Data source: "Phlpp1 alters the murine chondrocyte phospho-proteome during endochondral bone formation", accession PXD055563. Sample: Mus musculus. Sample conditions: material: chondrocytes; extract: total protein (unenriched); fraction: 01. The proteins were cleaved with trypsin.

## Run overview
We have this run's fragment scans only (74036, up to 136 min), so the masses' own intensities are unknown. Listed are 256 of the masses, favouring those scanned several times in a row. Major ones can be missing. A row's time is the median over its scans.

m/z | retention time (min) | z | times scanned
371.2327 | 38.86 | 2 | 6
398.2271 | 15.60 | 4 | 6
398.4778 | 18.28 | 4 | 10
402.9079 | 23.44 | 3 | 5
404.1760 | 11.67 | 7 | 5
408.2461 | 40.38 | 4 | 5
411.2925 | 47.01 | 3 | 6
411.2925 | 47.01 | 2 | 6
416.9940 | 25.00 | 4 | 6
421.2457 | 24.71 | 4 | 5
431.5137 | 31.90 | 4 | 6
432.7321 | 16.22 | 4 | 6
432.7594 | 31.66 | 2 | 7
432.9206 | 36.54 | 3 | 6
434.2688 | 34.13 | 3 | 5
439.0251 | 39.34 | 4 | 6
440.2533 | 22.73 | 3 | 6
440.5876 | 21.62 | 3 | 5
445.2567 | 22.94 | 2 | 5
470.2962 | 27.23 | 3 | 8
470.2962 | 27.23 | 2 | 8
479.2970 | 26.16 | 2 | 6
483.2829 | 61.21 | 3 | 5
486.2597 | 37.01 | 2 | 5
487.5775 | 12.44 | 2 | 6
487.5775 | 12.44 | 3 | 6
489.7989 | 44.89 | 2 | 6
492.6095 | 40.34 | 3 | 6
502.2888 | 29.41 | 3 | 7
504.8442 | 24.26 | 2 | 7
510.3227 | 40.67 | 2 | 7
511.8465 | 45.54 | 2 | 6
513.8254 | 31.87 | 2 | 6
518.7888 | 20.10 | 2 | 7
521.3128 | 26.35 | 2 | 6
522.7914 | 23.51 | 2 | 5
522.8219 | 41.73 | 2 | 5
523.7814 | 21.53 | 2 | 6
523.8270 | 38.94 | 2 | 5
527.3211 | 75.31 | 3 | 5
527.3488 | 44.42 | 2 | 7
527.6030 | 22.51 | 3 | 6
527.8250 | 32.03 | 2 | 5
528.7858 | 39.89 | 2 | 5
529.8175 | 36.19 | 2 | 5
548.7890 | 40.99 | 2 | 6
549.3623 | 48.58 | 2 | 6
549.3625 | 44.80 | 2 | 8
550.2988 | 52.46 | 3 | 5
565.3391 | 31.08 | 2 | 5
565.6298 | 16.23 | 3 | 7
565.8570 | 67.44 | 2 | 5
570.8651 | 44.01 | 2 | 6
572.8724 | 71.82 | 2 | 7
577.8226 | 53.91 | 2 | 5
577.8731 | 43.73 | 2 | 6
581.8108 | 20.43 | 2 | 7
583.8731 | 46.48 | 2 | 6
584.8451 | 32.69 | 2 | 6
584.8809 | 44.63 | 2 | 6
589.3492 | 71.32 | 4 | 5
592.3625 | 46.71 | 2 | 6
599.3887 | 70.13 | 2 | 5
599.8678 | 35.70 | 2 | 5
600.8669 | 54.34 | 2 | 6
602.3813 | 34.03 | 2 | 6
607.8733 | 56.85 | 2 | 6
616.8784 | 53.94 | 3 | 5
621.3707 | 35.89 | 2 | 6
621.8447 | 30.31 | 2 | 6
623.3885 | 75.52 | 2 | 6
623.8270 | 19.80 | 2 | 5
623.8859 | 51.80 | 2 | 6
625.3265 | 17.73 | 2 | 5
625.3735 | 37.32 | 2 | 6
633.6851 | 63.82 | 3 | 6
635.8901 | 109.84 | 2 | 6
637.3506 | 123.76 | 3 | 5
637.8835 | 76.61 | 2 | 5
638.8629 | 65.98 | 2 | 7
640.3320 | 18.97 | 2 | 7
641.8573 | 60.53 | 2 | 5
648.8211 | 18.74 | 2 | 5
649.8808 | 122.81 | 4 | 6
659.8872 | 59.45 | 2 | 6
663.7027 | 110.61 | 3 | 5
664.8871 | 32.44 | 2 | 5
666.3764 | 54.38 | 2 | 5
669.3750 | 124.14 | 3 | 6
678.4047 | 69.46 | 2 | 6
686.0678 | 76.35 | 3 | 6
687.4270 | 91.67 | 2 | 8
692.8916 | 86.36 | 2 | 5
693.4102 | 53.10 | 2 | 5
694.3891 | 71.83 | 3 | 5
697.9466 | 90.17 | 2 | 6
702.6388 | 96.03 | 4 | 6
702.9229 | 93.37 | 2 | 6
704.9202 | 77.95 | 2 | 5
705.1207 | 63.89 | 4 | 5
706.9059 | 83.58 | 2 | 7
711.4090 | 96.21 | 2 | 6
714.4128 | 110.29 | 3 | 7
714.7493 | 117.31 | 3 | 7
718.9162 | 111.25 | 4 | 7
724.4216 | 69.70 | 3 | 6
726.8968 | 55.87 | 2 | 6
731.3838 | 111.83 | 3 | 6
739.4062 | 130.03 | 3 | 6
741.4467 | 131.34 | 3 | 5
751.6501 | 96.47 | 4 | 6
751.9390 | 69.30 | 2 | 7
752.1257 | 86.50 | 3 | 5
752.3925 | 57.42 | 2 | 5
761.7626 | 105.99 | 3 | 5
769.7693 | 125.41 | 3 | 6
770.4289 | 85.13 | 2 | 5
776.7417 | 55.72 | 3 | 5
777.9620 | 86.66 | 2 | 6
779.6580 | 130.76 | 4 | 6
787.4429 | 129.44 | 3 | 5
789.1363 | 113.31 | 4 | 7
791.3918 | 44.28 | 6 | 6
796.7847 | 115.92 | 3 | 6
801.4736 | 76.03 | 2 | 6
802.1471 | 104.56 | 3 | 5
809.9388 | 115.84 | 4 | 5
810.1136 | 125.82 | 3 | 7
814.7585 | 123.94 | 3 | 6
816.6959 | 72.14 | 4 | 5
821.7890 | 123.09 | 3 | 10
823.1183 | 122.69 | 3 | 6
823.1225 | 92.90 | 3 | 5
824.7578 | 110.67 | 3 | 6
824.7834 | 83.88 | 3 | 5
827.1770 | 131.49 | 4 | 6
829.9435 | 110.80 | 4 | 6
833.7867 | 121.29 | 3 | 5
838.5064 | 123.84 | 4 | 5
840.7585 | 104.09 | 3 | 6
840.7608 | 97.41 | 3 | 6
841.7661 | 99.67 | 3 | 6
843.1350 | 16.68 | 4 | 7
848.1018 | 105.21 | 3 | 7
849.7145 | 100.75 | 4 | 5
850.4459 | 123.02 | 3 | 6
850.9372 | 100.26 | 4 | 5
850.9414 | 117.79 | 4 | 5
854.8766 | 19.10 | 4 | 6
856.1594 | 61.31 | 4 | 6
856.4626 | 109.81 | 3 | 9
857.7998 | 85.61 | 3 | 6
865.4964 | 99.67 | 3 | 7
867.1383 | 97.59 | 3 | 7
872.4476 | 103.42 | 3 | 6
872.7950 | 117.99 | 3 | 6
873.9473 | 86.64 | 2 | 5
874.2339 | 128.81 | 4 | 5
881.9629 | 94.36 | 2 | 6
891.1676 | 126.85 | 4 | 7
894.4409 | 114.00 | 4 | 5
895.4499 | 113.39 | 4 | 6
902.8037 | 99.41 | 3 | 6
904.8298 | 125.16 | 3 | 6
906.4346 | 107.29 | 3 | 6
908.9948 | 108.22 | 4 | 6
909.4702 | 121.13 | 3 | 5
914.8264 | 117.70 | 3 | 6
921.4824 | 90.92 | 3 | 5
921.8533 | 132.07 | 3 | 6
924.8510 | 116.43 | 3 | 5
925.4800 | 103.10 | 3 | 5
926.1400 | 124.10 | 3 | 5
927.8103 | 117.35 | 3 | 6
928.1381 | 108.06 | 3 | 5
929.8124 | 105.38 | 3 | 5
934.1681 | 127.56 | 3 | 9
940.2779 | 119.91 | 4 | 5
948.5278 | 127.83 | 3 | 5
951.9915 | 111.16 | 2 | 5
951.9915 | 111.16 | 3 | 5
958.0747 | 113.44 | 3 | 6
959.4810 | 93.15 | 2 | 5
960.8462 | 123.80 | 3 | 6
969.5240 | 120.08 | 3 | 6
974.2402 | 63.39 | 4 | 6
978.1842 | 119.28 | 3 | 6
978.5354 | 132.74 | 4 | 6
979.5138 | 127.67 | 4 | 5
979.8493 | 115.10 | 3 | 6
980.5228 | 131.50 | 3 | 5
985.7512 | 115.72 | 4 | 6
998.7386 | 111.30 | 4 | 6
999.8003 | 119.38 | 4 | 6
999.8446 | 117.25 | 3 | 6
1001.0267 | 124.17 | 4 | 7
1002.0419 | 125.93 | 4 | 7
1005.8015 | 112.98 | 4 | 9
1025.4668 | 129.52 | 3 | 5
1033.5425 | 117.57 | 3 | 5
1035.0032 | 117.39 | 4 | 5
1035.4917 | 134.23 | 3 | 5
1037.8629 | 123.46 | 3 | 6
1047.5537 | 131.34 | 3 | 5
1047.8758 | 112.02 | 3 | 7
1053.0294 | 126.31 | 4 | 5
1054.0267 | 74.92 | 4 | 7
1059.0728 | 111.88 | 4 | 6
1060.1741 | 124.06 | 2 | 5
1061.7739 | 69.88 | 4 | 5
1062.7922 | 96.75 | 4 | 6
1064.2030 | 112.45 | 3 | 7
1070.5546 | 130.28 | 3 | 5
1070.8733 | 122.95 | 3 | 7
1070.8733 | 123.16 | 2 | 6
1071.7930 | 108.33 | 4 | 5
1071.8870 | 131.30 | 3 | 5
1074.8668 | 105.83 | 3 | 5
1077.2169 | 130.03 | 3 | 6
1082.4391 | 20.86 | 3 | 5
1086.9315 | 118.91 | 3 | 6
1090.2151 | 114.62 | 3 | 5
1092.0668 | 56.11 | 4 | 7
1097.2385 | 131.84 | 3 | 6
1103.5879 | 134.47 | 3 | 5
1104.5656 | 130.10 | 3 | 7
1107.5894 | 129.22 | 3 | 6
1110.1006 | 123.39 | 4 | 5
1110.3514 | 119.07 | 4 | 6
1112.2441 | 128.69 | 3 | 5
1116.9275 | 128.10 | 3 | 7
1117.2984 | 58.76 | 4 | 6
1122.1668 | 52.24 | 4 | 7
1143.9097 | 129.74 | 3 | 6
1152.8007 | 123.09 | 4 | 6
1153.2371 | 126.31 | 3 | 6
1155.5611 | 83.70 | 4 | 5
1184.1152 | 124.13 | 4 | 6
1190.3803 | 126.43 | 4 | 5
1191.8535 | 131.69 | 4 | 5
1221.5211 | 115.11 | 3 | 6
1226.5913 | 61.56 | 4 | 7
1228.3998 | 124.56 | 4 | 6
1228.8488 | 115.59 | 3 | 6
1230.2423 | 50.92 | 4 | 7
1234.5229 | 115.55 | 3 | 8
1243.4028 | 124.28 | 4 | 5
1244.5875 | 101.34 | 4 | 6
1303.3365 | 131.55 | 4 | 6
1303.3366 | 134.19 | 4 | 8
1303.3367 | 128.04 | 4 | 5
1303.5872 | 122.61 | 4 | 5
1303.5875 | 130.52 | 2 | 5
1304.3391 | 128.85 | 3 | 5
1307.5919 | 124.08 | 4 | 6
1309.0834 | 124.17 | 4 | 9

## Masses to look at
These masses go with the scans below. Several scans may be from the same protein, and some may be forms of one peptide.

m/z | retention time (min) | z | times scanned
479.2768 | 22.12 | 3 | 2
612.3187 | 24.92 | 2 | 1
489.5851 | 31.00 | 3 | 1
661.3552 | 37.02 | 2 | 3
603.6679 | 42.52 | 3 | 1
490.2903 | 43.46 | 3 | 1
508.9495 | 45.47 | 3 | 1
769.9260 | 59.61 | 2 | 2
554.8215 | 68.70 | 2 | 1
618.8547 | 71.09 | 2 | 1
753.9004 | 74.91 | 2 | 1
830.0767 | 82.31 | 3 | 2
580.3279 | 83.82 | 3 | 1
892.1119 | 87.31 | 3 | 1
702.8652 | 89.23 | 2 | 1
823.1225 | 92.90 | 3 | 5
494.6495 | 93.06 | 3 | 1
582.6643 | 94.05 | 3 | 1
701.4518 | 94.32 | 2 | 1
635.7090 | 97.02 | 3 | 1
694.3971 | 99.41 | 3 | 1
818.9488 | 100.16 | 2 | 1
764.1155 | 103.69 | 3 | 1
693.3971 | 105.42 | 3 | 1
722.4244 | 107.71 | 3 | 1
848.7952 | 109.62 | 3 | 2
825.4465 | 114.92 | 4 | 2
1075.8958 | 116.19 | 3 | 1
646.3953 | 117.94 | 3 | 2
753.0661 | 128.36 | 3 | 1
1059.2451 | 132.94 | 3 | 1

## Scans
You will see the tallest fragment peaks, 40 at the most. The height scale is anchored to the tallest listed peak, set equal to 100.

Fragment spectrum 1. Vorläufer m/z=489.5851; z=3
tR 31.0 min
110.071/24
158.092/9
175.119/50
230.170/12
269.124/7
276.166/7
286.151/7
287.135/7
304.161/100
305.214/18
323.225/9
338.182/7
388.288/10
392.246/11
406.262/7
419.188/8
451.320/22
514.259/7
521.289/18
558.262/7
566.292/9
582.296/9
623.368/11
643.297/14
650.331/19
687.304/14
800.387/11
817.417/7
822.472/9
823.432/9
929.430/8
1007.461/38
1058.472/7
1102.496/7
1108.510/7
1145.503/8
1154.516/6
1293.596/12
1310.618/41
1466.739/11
Peptide candidates: {"[+304.2071]-SEELERDER": 0.99}
Identified fragments:
- y1-NH3, 158.092
- y1, 175.119
- y2-H2O, 286.151
- y2-NH3, 287.135
- y2, 304.161
- tag ion, 305.214
- b1, 392.246
- y3, 419.188
- int. LERD, 514.259
- b2, 521.289
- y4-NH3, 558.262
- b7 2+, 582.296
- b3, 650.331
- y5-NH3, 687.304
- y6-NH3, 800.387
- y6, 817.417
- y7-NH3, 929.430
- y8-NH3, 1058.472
- prec, 1466.739

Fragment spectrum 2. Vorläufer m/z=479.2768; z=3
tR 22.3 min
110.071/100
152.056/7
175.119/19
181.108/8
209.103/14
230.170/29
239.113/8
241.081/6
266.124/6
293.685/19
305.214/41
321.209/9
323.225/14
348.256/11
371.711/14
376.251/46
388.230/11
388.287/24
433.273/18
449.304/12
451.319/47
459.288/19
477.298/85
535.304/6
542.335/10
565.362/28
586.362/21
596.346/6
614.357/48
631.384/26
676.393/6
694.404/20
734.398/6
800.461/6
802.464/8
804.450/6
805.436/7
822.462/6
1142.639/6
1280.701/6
Peptide candidates: {"[+304.2071]-ATHQENK[+304.2071]": 0.99}
Identified fragments:
- imm(H), 110.071
- int. TH, 239.113
- int. HQ, 266.124
- tag ion, 305.214
- a1, 348.256
- b4 2+, 371.711
- b1, 376.251
- a2, 449.304
- y1, 451.319
- b2-H2O, 459.288
- b2, 477.298
- y2, 565.362
- a3, 586.362
- b3-H2O, 596.346
- b3, 614.357
- y3-H2O, 676.393
- y3, 694.404
- y4-H2O, 804.450
- y4-NH3, 805.436
- y4, 822.462

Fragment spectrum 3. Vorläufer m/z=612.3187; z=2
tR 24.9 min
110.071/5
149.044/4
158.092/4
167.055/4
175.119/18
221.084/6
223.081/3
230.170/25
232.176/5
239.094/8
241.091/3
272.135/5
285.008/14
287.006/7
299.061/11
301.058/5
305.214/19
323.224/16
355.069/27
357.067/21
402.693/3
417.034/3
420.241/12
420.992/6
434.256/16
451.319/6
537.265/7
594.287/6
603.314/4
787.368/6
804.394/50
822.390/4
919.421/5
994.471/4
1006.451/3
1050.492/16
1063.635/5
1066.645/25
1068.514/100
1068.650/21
Peptide candidates: {"[+304.2071]-N[+0.9840]NSNSLNR": 0.99}
Identified fragments:
- y1-NH3, 158.092
- y1, 175.119
- y2-NH3, 272.135
- tag ion, 305.214
- b1, 420.241
- y5, 603.314
- y7-NH3, 787.368
- y7, 804.394
- b5, 822.390

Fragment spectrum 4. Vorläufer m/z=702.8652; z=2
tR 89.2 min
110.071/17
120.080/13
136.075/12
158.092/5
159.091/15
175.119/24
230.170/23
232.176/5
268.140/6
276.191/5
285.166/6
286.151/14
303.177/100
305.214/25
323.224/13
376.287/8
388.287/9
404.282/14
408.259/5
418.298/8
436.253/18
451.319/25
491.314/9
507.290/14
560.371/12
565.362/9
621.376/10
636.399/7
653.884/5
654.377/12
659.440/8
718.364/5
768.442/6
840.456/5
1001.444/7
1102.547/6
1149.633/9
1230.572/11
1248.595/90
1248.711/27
Peptide candidates: {"[+304.2071]-VSYWFDQR": 0.99}
Identified fragments:
- imm(F), 120.080
- imm(Y), 136.075
- y1-NH3, 158.092
- imm(W), 159.091
- y1, 175.119
- y2-H2O, 285.166
- y2-NH3, 286.151
- y2, 303.177
- tag ion, 305.214
- a1, 376.287
- b1, 404.282
- b2, 491.314
- b3, 654.377
- b4, 840.456
- y7, 1001.444
- b6, 1102.547

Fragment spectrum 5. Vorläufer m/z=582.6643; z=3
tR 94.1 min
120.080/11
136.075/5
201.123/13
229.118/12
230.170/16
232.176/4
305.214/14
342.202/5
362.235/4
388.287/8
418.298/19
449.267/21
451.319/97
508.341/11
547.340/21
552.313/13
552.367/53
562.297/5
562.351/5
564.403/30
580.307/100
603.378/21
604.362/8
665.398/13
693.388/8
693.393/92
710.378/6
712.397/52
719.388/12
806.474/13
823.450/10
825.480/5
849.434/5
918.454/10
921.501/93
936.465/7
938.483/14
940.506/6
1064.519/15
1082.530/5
Peptide candidates: {"[+304.2071]-GSMILDIC[+57.0215]TK[+304.2071]": 0.99}
Identified fragments:
- int. LD-CO, 201.123
- int. LD, 229.118
- tag ion, 305.214
- int. ILD, 342.202
- b1, 362.235
- b2, 449.267
- y1, 451.319
- a3, 552.313
- y2, 552.367
- b3-H2O, 562.297
- b3, 580.307
- a4, 665.398
- b4, 693.393
- y3, 712.397
- b5, 806.474
- y4, 825.480
- b6, 921.501
- y5, 940.506

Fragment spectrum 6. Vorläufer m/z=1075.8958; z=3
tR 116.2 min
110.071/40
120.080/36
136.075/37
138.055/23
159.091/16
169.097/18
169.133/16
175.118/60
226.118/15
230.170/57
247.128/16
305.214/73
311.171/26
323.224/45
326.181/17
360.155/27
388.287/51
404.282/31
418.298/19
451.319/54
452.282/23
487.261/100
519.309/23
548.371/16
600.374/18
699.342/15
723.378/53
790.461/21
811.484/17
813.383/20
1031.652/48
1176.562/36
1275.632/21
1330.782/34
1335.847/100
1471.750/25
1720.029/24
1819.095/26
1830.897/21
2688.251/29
Peptide candidates: {"[+304.2071]-FFK[+304.2071]PAMPFDLM[+15.9949]VYVTNPDGSPAR picked at isotope +1": 0.70, "[+304.2071]-FFK[+304.2071]PAMP[+15.9949]FDLMVYVTNPDGSPAR picked at isotope +1": 0.15}
Identified fragments under the best match:
- imm(F), 120.080
- imm(Y), 136.075
- y1, 175.118
- tag ion, 305.214
- y3-NH3, 326.181
- int. PFD, 360.155
- b1, 452.282
- y5, 487.261
- b5 2+, 600.374
- y7, 699.342
- y8, 813.383
- b3, 1031.652
- y11, 1176.562
- y12, 1275.632
- b6, 1330.782
- y14-CH4SO, 1471.750
- y17-CH4SO, 1830.897

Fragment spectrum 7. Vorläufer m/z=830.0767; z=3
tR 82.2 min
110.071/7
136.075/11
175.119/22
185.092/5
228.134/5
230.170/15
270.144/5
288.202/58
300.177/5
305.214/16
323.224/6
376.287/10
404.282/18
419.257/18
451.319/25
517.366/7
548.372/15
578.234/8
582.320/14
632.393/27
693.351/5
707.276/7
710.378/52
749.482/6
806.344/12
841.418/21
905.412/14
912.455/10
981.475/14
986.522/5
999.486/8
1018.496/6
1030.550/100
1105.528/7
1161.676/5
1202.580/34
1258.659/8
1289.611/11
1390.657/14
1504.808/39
Peptide candidates: {"[+304.2071]-NYQMASVTSPSLVVEC[+57.0215]GGER": 0.99}
Identified fragments:
- imm(Y), 136.075
- y1, 175.119
- int. SP, 185.092
- tag ion, 305.214
- b1, 419.257
- y5, 578.234
- b2, 582.320
- b3-NH3, 693.351
- y6, 707.276
- b3, 710.378
- y7, 806.344
- b4, 841.418
- y8, 905.412
- b5, 912.455
- b6-H2O, 981.475
- b6, 999.486
- y9, 1018.496
- y10, 1105.528
- y11, 1202.580
- y12, 1289.611
- y13, 1390.657

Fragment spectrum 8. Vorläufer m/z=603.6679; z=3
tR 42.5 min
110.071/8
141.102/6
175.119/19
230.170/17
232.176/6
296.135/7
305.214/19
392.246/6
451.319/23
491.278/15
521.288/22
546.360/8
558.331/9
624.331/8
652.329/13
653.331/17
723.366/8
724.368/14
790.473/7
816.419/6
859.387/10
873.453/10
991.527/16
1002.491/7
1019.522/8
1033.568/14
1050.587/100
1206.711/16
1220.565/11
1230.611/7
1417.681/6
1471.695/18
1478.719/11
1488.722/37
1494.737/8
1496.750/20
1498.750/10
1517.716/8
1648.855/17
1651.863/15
Peptide candidates: {"[+304.2071]-NRWEEPNQK[+304.2071]": 0.90}
Identified fragments:
- tag ion, 305.214
- y1, 451.319
- b2-NH3, 558.331
- y4, 790.473
- b4-NH3, 873.453
- a5, 991.527
- b5-NH3, 1002.491
- b5, 1019.522
- b7, 1230.611

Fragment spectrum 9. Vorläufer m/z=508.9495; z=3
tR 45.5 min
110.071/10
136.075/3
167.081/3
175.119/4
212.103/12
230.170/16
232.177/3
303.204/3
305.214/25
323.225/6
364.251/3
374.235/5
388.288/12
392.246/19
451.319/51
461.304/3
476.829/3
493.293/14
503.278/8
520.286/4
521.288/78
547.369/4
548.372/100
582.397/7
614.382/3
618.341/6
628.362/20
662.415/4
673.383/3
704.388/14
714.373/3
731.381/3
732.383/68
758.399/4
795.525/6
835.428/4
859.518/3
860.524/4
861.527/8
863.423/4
Peptide candidates: {"[+304.2071]-SEPNMNPK[+304.2071]": 0.99}
Identified fragments:
- int. PN, 212.103
- tag ion, 305.214
- a1, 364.251
- b1, 392.246
- y1, 451.319
- a2, 493.293
- prec-NH3 3+, 503.278
- b2, 521.288
- y2, 548.372
- b3, 618.341
- y3, 662.415
- a4, 704.388
- b4-H2O, 714.373
- b4, 732.383
- a5, 835.428
- b5, 863.423

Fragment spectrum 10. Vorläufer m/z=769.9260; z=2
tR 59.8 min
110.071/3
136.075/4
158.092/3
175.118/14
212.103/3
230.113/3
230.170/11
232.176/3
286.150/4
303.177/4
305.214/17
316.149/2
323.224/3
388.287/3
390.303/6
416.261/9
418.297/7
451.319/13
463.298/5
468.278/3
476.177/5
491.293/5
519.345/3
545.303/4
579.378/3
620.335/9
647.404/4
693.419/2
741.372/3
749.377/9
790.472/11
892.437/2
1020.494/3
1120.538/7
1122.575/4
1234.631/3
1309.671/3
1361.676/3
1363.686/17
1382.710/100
Relative to scan 8, the neutral mass is about 270.14 Da lighter. Shared peaks include that scan's y1 and y4. Shifted by that mass: that scan's b5 to 749.377 (b3 here).
Peptide candidates: {"[+304.2071]-WEEPNQK[+304.2071]": 0.99}
Identified fragments:
- tag ion, 305.214
- y1, 451.319
- a1, 463.298
- b1, 491.293
- y2, 579.378
- b2, 620.335
- y3, 693.419
- b3, 749.377
- y4, 790.472

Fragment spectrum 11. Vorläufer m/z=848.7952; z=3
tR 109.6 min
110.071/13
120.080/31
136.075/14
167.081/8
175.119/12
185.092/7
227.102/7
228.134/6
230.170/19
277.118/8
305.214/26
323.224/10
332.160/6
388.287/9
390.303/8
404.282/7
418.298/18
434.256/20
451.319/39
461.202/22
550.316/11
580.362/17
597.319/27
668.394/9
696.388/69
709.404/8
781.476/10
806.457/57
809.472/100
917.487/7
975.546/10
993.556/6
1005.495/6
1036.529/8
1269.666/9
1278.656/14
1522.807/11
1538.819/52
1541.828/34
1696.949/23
Peptide candidates: {"[+304.2071]-EYVLPSFEVQLEPEEK[+304.2071]": 0.99}
Identified fragments:
- imm(F), 120.080
- imm(Y), 136.075
- int. PS-H2O, 167.081
- int. PS, 185.092
- int. EP, 227.102
- int. VQ, 228.134
- int. FE, 277.118
- tag ion, 305.214
- int. PSF, 332.160
- b1, 434.256
- y1, 451.319
- int. PSFE, 461.202
- y2, 580.362
- b2, 597.319
- a3, 668.394
- b3, 696.388
- y3, 709.404
- a4, 781.476
- y4, 806.457
- b4, 809.472
- y5-H2O, 917.487
- b6-H2O, 975.546
- b6, 993.556
- b8, 1269.666

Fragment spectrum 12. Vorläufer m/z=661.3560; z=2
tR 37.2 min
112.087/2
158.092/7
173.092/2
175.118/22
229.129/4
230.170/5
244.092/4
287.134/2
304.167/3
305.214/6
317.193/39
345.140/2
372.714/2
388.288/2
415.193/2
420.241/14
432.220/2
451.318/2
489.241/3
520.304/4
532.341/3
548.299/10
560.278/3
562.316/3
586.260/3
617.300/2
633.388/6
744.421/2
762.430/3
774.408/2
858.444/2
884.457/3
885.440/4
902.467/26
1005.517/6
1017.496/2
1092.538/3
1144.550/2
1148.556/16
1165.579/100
Peptide candidates: {"[+304.2071]-DQITAGN[+0.9840]AAR": 0.99}
Identified fragments:
- imm(R-NH3), 112.087
- y1-NH3, 158.092
- int. TA, 173.092
- y1, 175.118
- y2-NH3, 229.129
- int. AGN[+0.9840], 244.092
- tag ion, 305.214
- y3, 317.193
- int. TAGN[+0.9840], 345.140
- y4-NH3, 415.193
- b1, 420.241
- y4, 432.220
- y5, 489.241
- a2, 520.304
- b2, 548.299
- y6, 560.278
- a3, 633.388
- b4-H2O, 744.421
- b4, 762.430
- y8, 774.408
- y9-H2O, 884.457
- y9-NH3, 885.440
- y9, 902.467
- b7, 1005.517

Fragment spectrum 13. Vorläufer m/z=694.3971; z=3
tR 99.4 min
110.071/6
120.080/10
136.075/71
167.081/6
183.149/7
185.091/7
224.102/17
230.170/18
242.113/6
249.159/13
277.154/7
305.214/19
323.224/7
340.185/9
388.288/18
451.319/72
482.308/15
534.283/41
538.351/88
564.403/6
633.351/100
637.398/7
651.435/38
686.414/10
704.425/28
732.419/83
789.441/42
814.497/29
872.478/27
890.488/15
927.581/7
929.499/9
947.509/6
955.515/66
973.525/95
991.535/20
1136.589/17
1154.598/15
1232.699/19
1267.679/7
Peptide candidates: {"[+304.2071]-NDVVGTTYLYLSK[+304.2071]": 0.99}
Identified fragments:
- imm(Y), 136.075
- int. YL-CO, 249.159
- int. YL, 277.154
- tag ion, 305.214
- y1, 451.319
- b2, 534.283
- y2, 538.351
- b3, 633.351
- y3, 651.435
- a4, 704.425
- b4, 732.419
- b5, 789.441
- y4, 814.497
- b6-H2O, 872.478
- b6, 890.488
- y5, 927.581
- b7-H2O, 973.525
- b7, 991.535
- b8-H2O, 1136.589
- b8, 1154.598
- b9, 1267.679

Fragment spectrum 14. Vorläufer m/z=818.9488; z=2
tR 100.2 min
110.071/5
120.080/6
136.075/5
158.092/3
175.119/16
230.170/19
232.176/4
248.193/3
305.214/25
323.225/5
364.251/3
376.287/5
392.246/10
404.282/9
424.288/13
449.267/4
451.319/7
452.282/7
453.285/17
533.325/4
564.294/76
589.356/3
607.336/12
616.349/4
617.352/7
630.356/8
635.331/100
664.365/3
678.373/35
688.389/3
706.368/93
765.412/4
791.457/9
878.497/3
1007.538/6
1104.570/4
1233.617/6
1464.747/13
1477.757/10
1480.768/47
Peptide candidates: {"[+304.2071]-VEMTLEVLNER": 0.90}
Identified fragments:
- y1-NH3, 158.092
- y1, 175.119
- tag ion, 305.214
- a1, 376.287
- b1, 404.282
- b2, 533.325
- y5, 630.356
- b3, 664.365
- b4, 765.412
- b5, 878.497
- b6, 1007.538
- y9, 1104.570
- y10, 1233.617

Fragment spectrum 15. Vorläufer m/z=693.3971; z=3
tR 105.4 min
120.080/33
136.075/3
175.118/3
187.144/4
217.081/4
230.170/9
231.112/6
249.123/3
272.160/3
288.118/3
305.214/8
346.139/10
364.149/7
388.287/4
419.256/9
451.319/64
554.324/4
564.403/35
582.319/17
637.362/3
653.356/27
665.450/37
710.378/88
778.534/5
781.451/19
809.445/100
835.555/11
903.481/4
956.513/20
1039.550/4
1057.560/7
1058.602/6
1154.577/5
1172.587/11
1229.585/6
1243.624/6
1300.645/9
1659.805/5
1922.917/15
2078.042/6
Peptide candidates: {"[+304.2071]-NYAGVFTDAGLTLK[+304.2071]": 0.99}
Identified fragments:
- imm(F), 120.080
- imm(Y), 136.075
- int. TD, 217.081
- int. FT-H2O, 231.112
- int. FT, 249.123
- int. GLT, 272.160
- int. TDA, 288.118
- tag ion, 305.214
- int. FTD-H2O, 346.139
- int. FTD, 364.149
- b1, 419.256
- y1, 451.319
- a2, 554.324
- y2, 564.403
- b2, 582.319
- b3, 653.356
- y3, 665.450
- b4, 710.378
- y4, 778.534
- a5, 781.451
- b5, 809.445
- y5, 835.555
- b6, 956.513
- b7-H2O, 1039.550
- b7, 1057.560
- b8-H2O, 1154.577
- b8, 1172.587
- b9, 1243.624
- b10, 1300.645

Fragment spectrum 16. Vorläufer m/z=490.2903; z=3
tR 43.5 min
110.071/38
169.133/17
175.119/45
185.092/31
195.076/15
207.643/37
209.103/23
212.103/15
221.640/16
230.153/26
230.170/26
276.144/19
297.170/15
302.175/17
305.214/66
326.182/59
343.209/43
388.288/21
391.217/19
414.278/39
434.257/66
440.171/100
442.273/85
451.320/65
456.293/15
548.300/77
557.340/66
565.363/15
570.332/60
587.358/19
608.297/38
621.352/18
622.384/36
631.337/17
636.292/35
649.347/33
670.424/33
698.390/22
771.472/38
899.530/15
Peptide candidates: {"[+304.2071]-HQQTITIPAR": 0.99}
Identified fragments:
- imm(H), 110.071
- y1, 175.119
- b1 2+, 221.640
- tag ion, 305.214
- y3-NH3, 326.182
- y3, 343.209
- b4-H2O 2+, 391.217
- a1, 414.278
- b1, 442.273
- y4, 456.293
- y5, 557.340
- b2, 570.332
- y6, 670.424
- b3, 698.390
- y7, 771.472
- y8, 899.530

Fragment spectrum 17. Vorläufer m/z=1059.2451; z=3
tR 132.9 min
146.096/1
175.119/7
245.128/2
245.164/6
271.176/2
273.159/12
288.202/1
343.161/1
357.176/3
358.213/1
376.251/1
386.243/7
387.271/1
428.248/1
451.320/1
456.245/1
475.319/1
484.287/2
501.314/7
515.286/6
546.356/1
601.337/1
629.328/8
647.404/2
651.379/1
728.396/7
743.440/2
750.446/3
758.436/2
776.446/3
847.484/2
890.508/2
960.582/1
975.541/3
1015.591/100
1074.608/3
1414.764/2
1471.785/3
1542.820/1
Peptide candidates: {"[+304.2071]-AVATEAQVPFLAMAGPEFVEVIGGLGAAR": 0.90}
Identified fragments:
- y1, 175.119
- b1, 376.251
- b2, 475.319
- b3, 546.356
- y7, 601.337
- b4, 647.404
- b5-H2O, 758.436
- b5, 776.446
- b6, 847.484
- b7, 975.541
- b8, 1074.608
- y14, 1414.764
- y15, 1471.785
- y16, 1542.820

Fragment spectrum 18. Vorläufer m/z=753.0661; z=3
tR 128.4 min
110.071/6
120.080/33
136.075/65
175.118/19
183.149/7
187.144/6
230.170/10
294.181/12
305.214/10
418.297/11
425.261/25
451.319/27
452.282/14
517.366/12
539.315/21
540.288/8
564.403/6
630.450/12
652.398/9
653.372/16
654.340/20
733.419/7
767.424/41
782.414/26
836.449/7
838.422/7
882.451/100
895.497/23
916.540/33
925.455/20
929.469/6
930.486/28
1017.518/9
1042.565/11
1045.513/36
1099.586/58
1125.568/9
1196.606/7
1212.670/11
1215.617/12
Peptide candidates: {"[+304.2071]-FSLDDYLGFLELDLHR": 0.99}
Identified fragments:
- imm(H), 110.071
- imm(F), 120.080
- imm(Y), 136.075
- y1, 175.118
- tag ion, 305.214
- y3, 425.261
- b1, 452.282
- b2, 539.315
- y4, 540.288
- b3, 652.398
- y5, 653.372
- b4, 767.424
- y6, 782.414
- b5, 882.451
- y7, 895.497
- a6, 1017.518
- y8, 1042.565
- b6, 1045.513
- y9, 1099.586
- y10, 1212.670
- b8, 1215.617

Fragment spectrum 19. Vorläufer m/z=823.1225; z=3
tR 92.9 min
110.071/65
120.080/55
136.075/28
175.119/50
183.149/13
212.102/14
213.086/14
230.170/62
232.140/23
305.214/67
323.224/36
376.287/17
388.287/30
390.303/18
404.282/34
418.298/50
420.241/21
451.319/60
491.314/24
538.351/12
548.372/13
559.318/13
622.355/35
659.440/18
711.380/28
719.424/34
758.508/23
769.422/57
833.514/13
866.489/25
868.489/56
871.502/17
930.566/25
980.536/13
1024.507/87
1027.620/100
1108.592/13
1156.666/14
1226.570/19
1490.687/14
Peptide candidates: {"[+304.2071]-VSMFVLGTGDEPPPEK[+304.2071]R": 0.99}
Identified fragments:
- imm(F), 120.080
- y1, 175.119
- tag ion, 305.214
- a1, 376.287
- b1, 404.282
- b2, 491.314
- b3, 622.355
- b4, 769.422
- y4, 833.514
- b5, 868.489
- y5, 930.566
- y6, 1027.620
- y7, 1156.666

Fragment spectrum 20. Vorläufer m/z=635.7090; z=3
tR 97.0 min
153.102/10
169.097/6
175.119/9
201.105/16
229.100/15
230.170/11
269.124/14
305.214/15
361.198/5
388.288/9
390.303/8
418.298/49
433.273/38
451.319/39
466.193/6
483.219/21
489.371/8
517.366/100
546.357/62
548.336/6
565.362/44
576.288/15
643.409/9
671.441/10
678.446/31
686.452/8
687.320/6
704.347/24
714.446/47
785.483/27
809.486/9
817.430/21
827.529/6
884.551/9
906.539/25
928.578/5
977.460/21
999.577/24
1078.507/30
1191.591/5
Peptide candidates: {"[+304.2071]-LVPGNVDPMLNK[+304.2071]": 0.99}
Identified fragments:
- int. PM-CO, 201.105
- int. PM, 229.100
- int. PGN, 269.124
- tag ion, 305.214
- a1, 390.303
- b1, 418.298
- y1, 451.319
- int. PGNVD, 483.219
- a2, 489.371
- b2, 517.366
- y2-NH3, 548.336
- y2, 565.362
- b4, 671.441
- y3, 678.446
- b5, 785.483
- y4, 809.486
- b6, 884.551
- y5, 906.539
- b7, 999.577

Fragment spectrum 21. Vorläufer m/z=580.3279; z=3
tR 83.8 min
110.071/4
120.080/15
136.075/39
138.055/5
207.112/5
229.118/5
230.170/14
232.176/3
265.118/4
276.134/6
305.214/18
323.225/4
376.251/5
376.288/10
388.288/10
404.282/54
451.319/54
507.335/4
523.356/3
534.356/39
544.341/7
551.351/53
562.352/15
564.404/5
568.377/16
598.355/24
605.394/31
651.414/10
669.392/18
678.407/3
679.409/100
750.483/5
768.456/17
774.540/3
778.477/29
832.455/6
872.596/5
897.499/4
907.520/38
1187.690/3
Peptide candidates: {"[+304.2071]-VFQVEYAM[+15.9949]K[+304.2071]": 0.99}
Identified fragments:
- imm(F), 120.080
- imm(Y), 136.075
- int. VE, 229.118
- int. FQ, 276.134
- tag ion, 305.214
- a1, 376.288
- b1, 404.282
- y1, 451.319
- a2, 523.356
- y2-CH4SO, 534.356
- b2, 551.351
- y2, 598.355
- y3-CH4SO, 605.394
- a3, 651.414
- y3, 669.392
- b3, 679.409
- a4, 750.483
- y4-CH4SO, 768.456
- b4, 778.477
- y4, 832.455
- y5-CH4SO, 897.499
- b5, 907.520

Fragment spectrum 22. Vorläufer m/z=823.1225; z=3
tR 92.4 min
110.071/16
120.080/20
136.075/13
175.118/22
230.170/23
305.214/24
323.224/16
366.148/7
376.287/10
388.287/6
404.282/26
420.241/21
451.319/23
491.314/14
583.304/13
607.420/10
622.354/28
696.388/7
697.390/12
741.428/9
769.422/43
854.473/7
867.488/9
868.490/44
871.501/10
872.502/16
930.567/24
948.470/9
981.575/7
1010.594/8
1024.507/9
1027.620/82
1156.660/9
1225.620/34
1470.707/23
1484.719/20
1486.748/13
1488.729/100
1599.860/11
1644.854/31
The same precursor as scan 19. The peaks in common include scan 19's b2, b3, b4, b5, y1, y5, y6 and y7.
Peptide candidates: {"[+304.2071]-VSMFVLGTGDEPPPEK[+304.2071]R": 0.99}
Identified fragments:
- imm(F), 120.080
- y1, 175.118
- tag ion, 305.214
- int. SMF, 366.148
- a1, 376.287
- b1, 404.282
- b2, 491.314
- y2, 607.420
- b3, 622.354
- a4, 741.428
- b4, 769.422
- b5, 868.490
- y5, 930.567
- b6, 981.575
- y6-NH3, 1010.594
- y6, 1027.620
- y7, 1156.660
- y12, 1599.860

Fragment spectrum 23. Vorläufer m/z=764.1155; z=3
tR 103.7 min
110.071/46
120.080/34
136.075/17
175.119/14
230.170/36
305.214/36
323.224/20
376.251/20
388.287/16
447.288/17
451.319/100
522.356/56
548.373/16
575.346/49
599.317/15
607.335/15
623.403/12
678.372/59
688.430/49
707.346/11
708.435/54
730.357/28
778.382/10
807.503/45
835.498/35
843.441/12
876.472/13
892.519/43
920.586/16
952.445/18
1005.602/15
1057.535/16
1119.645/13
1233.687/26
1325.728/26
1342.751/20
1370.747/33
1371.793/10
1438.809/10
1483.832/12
Peptide candidates: {"[+304.2071]-AAQIFGLNNHLVWAK[+304.2071]": 0.99}
Identified fragments:
- imm(H), 110.071
- imm(F), 120.080
- tag ion, 305.214
- b1, 376.251
- b2, 447.288
- y1, 451.319
- y2, 522.356
- b3, 575.346
- b4, 688.430
- y3, 708.435
- y4, 807.503
- b5, 835.498
- b13-NH3 2+, 876.472
- b6, 892.519
- y5, 920.586
- b7, 1005.602
- b8, 1119.645
- b9, 1233.687
- a10, 1342.751
- b10, 1370.747
- y10-NH3, 1438.809
- b11, 1483.832

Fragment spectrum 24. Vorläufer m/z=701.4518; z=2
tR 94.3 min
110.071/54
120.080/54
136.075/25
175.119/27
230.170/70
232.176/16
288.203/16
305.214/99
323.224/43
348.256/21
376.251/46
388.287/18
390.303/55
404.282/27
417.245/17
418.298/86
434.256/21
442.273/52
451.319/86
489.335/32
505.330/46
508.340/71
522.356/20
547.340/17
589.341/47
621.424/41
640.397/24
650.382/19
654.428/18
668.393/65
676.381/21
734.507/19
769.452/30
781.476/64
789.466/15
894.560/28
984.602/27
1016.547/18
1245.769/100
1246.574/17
Peptide candidates: {"[+304.2071]-ISYIIGK[+304.2071]": 0.99}
Identified fragments:
- imm(Y), 136.075
- tag ion, 305.214
- a1, 390.303
- b1, 418.298
- y1, 451.319
- b2, 505.330
- y2, 508.340
- y3, 621.424
- a3, 640.397
- b3-H2O, 650.382
- b3, 668.393
- y4, 734.507
- b4, 781.476
- b5, 894.560
- y6, 984.602

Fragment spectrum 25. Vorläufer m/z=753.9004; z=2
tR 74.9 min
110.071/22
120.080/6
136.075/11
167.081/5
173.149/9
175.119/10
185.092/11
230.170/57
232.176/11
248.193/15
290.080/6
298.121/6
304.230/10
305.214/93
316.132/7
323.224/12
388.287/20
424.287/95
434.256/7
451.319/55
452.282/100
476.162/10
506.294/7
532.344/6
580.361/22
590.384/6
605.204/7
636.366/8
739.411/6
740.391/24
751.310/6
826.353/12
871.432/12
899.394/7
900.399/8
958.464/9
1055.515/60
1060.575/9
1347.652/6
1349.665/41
Peptide candidates: {"[+304.2071]-FPSMC[+57.0215]EK[+304.2071]": 0.99}
Identified fragments:
- imm(F), 120.080
- int. PS-H2O, 167.081
- int. PS, 185.092
- int. C[+57.0215]E, 290.080
- int. PSM-H2O, 298.121
- tag ion, 305.214
- int. PSM, 316.132
- a1, 424.287
- y1, 451.319
- b1, 452.282
- int. PSMC[+57.0215], 476.162
- y2, 580.361
- int. PSMC[+57.0215]E, 605.204
- b3, 636.366
- y3, 740.391
- y4, 871.432
- y5, 958.464
- y6, 1055.515

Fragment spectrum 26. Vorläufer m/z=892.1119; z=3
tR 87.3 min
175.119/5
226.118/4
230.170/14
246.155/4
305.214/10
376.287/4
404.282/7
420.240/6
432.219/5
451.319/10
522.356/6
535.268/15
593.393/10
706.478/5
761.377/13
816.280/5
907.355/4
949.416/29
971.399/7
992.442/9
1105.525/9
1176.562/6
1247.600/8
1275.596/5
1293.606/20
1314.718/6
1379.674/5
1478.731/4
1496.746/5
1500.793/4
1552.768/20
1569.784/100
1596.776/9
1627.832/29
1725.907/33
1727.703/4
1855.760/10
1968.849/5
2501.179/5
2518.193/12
Peptide candidates: {"[+304.2071]-DDANNDPQWSEEQLIAAK[+304.2071] plus a sodium ion in place of a proton (+21.982 Da), site not determined": 0.90}
Identified fragments:
- tag ion, 305.214
- b1, 420.240
- y1, 451.319
- y2, 522.356
- b2, 535.268
- y3, 593.393
- y4, 706.478
- b6, 949.416
- y9, 1314.718
- y10, 1500.793
- y12, 1725.907
- b12, 1727.703
- b13, 1855.760
- b14, 1968.849

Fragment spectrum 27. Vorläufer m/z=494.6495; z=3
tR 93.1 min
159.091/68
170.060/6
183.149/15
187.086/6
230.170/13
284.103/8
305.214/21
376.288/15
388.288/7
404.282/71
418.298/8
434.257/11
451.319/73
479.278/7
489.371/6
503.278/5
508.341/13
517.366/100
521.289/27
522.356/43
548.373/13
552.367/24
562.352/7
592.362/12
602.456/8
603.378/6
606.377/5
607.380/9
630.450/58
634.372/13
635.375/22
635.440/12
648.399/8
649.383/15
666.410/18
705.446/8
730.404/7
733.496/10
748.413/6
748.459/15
Peptide candidates: {"[+304.2071]-VIIWNTK[+304.2071]": 0.99}
Identified fragments:
- imm(W), 159.091
- tag ion, 305.214
- a1, 376.288
- b1, 404.282
- y1, 451.319
- a2, 489.371
- b2, 517.366
- y2, 552.367
- a3, 602.456
- b3, 630.450
- y3-H2O, 648.399
- y3-NH3, 649.383
- y3, 666.410

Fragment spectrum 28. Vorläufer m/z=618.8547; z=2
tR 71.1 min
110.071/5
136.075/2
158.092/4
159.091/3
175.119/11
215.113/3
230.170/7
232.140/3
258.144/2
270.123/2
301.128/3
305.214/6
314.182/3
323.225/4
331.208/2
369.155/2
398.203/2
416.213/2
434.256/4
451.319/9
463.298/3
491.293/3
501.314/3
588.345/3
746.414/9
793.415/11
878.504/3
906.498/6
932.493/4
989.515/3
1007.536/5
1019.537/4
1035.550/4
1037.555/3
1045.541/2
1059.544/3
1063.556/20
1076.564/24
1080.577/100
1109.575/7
Peptide candidates: {"[+304.2071]-WGTSGLVGR": 0.99}
Identified fragments:
- y1-NH3, 158.092
- imm(W), 159.091
- y1, 175.119
- y2-NH3, 215.113
- y2, 232.140
- int. SGL, 258.144
- tag ion, 305.214
- y3-NH3, 314.182
- y3, 331.208
- a1, 463.298
- b1, 491.293
- y5, 501.314
- y6, 588.345
- y8, 746.414
- b5, 793.415
- a6, 878.504
- b6, 906.498

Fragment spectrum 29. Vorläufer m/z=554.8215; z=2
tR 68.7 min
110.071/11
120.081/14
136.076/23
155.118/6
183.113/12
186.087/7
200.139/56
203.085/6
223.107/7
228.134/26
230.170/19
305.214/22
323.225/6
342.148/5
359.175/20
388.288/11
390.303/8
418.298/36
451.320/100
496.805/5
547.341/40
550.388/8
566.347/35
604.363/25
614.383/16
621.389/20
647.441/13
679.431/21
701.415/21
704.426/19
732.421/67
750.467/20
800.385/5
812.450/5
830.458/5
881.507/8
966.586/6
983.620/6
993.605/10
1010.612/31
Peptide candidates: {"NLMALDK[+304.2071]": 0.99}
Identified fragments:
- a2, 200.139
- b2, 228.134
- tag ion, 305.214
- b3-NH3, 342.148
- b3, 359.175
- y1, 451.320
- y2, 566.347
- y3, 679.431
- y4, 750.467
- y5, 881.507

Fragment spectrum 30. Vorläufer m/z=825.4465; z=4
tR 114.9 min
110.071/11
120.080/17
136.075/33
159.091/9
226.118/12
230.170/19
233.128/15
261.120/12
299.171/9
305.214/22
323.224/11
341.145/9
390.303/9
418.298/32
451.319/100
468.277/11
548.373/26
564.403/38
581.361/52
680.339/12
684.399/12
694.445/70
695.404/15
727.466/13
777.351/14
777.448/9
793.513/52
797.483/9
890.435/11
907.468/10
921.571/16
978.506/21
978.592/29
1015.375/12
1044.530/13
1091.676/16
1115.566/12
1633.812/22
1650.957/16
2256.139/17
Peptide candidates: {"[+304.2071]-IYIVQGLQLQPQDNN[+0.9840]GLC[+57.0215]DPYIK[+304.2071]": 0.65, "[+304.2071]-IYIVQGLQLQPQDN[+0.9840]NGLC[+57.0215]DPYIK[+304.2071]": 0.15}
Identified fragments under the best match:
- imm(Y), 136.075
- int. QP, 226.118
- int. QGL, 299.171
- tag ion, 305.214
- int. PQD, 341.145
- a1, 390.303
- b1, 418.298
- y1, 451.319
- y2, 564.403
- b2, 581.361
- b3, 694.445
- y3, 727.466
- b4, 793.513
- b5, 921.571
- b6, 978.592
- b7, 1091.676

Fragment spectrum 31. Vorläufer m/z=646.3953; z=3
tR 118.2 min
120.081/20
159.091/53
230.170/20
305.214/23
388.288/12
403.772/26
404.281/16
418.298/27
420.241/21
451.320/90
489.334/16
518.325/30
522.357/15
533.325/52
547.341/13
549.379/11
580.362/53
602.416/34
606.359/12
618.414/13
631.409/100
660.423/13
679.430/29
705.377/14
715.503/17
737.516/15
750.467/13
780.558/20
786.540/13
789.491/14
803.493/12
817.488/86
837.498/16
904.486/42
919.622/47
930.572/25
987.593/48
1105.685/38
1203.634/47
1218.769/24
Peptide candidates: {"[+304.2071]-VNIWLGLSAVEK[+304.2071]": 0.99}
Identified fragments:
- imm(W), 159.091
- tag ion, 305.214
- b1, 404.281
- y1, 451.320
- b2, 518.325
- y2, 580.362
- b3, 631.409
- y3, 679.430
- y4, 750.467
- a4, 789.491
- b4, 817.488
- y5, 837.498
- b5, 930.572
- b6, 987.593

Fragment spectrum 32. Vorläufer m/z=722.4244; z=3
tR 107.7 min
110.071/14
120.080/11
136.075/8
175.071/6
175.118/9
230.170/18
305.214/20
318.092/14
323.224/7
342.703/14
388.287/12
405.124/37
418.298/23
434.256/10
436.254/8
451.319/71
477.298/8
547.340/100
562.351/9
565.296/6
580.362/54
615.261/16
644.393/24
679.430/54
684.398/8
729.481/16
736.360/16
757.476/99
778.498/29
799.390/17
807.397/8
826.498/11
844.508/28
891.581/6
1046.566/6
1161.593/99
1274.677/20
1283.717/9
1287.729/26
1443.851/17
Peptide candidates: {"[+304.2071]-LEPISSDDLLVVEK[+304.2071]": 0.99}
Identified fragments:
- int. SS, 175.071
- tag ion, 305.214
- int. SDD, 318.092
- int. SSDD, 405.124
- b1, 418.298
- y1, 451.319
- b2, 547.340
- y2-H2O, 562.351
- y2, 580.362
- int. PISSDD, 615.261
- b3, 644.393
- y3, 679.430
- a4, 729.481
- b4, 757.476
- y4, 778.498
- b5-H2O, 826.498
- b5, 844.508
- y5, 891.581
- b7, 1046.566
- b8, 1161.593
- b9, 1274.677

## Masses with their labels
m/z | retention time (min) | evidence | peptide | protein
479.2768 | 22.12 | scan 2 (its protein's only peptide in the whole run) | [+304.2071]-ATHQENK[+304.2071] | Appl1 (rests on one peptide)
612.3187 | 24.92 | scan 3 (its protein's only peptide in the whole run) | [+304.2071]-N[+0.9840]NSNSLNR | Ppp4r2 (rests on one peptide)
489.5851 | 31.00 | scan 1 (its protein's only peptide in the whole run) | [+304.2071]-SEELERDER | Zc3h13 (rests on one peptide)
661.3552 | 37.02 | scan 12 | [+304.2071]-DQITAGN[+0.9840]AAR | Paics
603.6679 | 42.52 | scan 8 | [+304.2071]-NRWEEPNQK[+304.2071] | C3 of Bos taurus, a contaminant
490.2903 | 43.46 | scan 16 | [+304.2071]-HQQTITIPAR | C3 of Bos taurus, a contaminant
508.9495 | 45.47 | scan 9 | [+304.2071]-SEPNMNPK[+304.2071] | Myof
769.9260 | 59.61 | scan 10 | [+304.2071]-WEEPNQK[+304.2071] | C3 of Bos taurus, a contaminant
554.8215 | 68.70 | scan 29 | NLMALDK[+304.2071] | Myof
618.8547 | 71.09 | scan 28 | [+304.2071]-WGTSGLVGR | Myof
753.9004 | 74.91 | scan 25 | [+304.2071]-FPSMC[+57.0215]EK[+304.2071] | Myof (or a close relative)
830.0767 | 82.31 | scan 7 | [+304.2071]-NYQMASVTSPSLVVEC[+57.0215]GGER | Myof
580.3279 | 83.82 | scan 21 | [+304.2071]-VFQVEYAM[+15.9949]K[+304.2071] | Psma3
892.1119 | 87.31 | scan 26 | [+304.2071]-DDANNDPQWSEEQLIAAK[+304.2071] with a sodium ion in place of a proton (+21.982 Da); the site is not settled | Paics
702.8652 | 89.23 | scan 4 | [+304.2071]-VSYWFDQR | St3gal1
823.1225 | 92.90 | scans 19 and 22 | [+304.2071]-VSMFVLGTGDEPPPEK[+304.2071]R | Myof
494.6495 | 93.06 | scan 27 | [+304.2071]-VIIWNTK[+304.2071] | Myof
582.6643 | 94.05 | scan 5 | [+304.2071]-GSMILDIC[+57.0215]TK[+304.2071] | C3 of Bos taurus, a contaminant
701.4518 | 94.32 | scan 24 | [+304.2071]-ISYIIGK[+304.2071] | C3 of Bos taurus, a contaminant
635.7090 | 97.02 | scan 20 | [+304.2071]-LVPGNVDPMLNK[+304.2071] | St3gal1
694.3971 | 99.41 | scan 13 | [+304.2071]-NDVVGTTYLYLSK[+304.2071] | Myof
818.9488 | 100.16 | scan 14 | [+304.2071]-VEMTLEVLNER | Myof
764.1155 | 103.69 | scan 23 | [+304.2071]-AAQIFGLNNHLVWAK[+304.2071] | Paics
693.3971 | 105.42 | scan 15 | [+304.2071]-NYAGVFTDAGLTLK[+304.2071] | C3 of Bos taurus, a contaminant
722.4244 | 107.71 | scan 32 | [+304.2071]-LEPISSDDLLVVEK[+304.2071] | Myof
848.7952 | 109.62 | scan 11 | [+304.2071]-EYVLPSFEVQLEPEEK[+304.2071] | C3 of Bos taurus, a contaminant
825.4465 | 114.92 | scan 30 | [+304.2071]-IYIVQGLQLQPQDNN[+0.9840]GLC[+57.0215]DPYIK[+304.2071] (uncertain) | Myof, if the peptide is right
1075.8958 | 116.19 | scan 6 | [+304.2071]-FFK[+304.2071]PAMPFDLM[+15.9949]VYVTNPDGSPAR picked at isotope +1 (site uncertain) | C3 of Bos taurus, a contaminant
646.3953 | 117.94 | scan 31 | [+304.2071]-VNIWLGLSAVEK[+304.2071] | Myof
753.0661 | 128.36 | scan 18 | [+304.2071]-FSLDDYLGFLELDLHR | Myof
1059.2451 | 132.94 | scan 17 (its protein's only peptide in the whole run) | [+304.2071]-AVATEAQVPFLAMAGPEFVEVIGGLGAAR | Spg7 (rests on one peptide)

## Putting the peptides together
- Scans 4 and 20: 2 peptides of CMP-N-acetylneuraminate-beta-galactosamide-alpha-2,3-sialyltransferase 1 (St3gal1, P54751). These scans cover residues 67-74 and 120-131 of its 337 residues.
- Scans 5, 6, 8, 10, 11, 15, 16 and 24: 8 peptides of Complement C3 (C3, Q2UVX4, Bos taurus), a common contaminant. These scans cover residues 225-240, 362-384, 632-645, 881-890, 1217-1225, 1381-1390 and 1616-1622 of its 1661 residues.
- Scans 7, 9, 13, 14, 18, 19, 22, 25, 27, 28, 29, 31 and 32: 12 peptides of Myoferlin (Myof, Q69ZN7). These scans cover residues 318-334, 431-437, 451-463, 541-554, 823-834, 861-869, 1137-1143, 1305-1324, 1779-1785, 1880-1895, 1953-1963 and 1975-1982 of its 2048 residues. 1 of the peptides could also come from a close relative. Scan 30 may belong here too.
- Scans 12, 23 and 26: 3 peptides of Bifunctional phosphoribosylaminoimidazole carboxylase/phosphoribosylaminoimidazole succinocarboxamide synthetase (Paics, Q9DCL9). These scans cover residues 37-46, 132-149 and 387-401 of its 425 residues.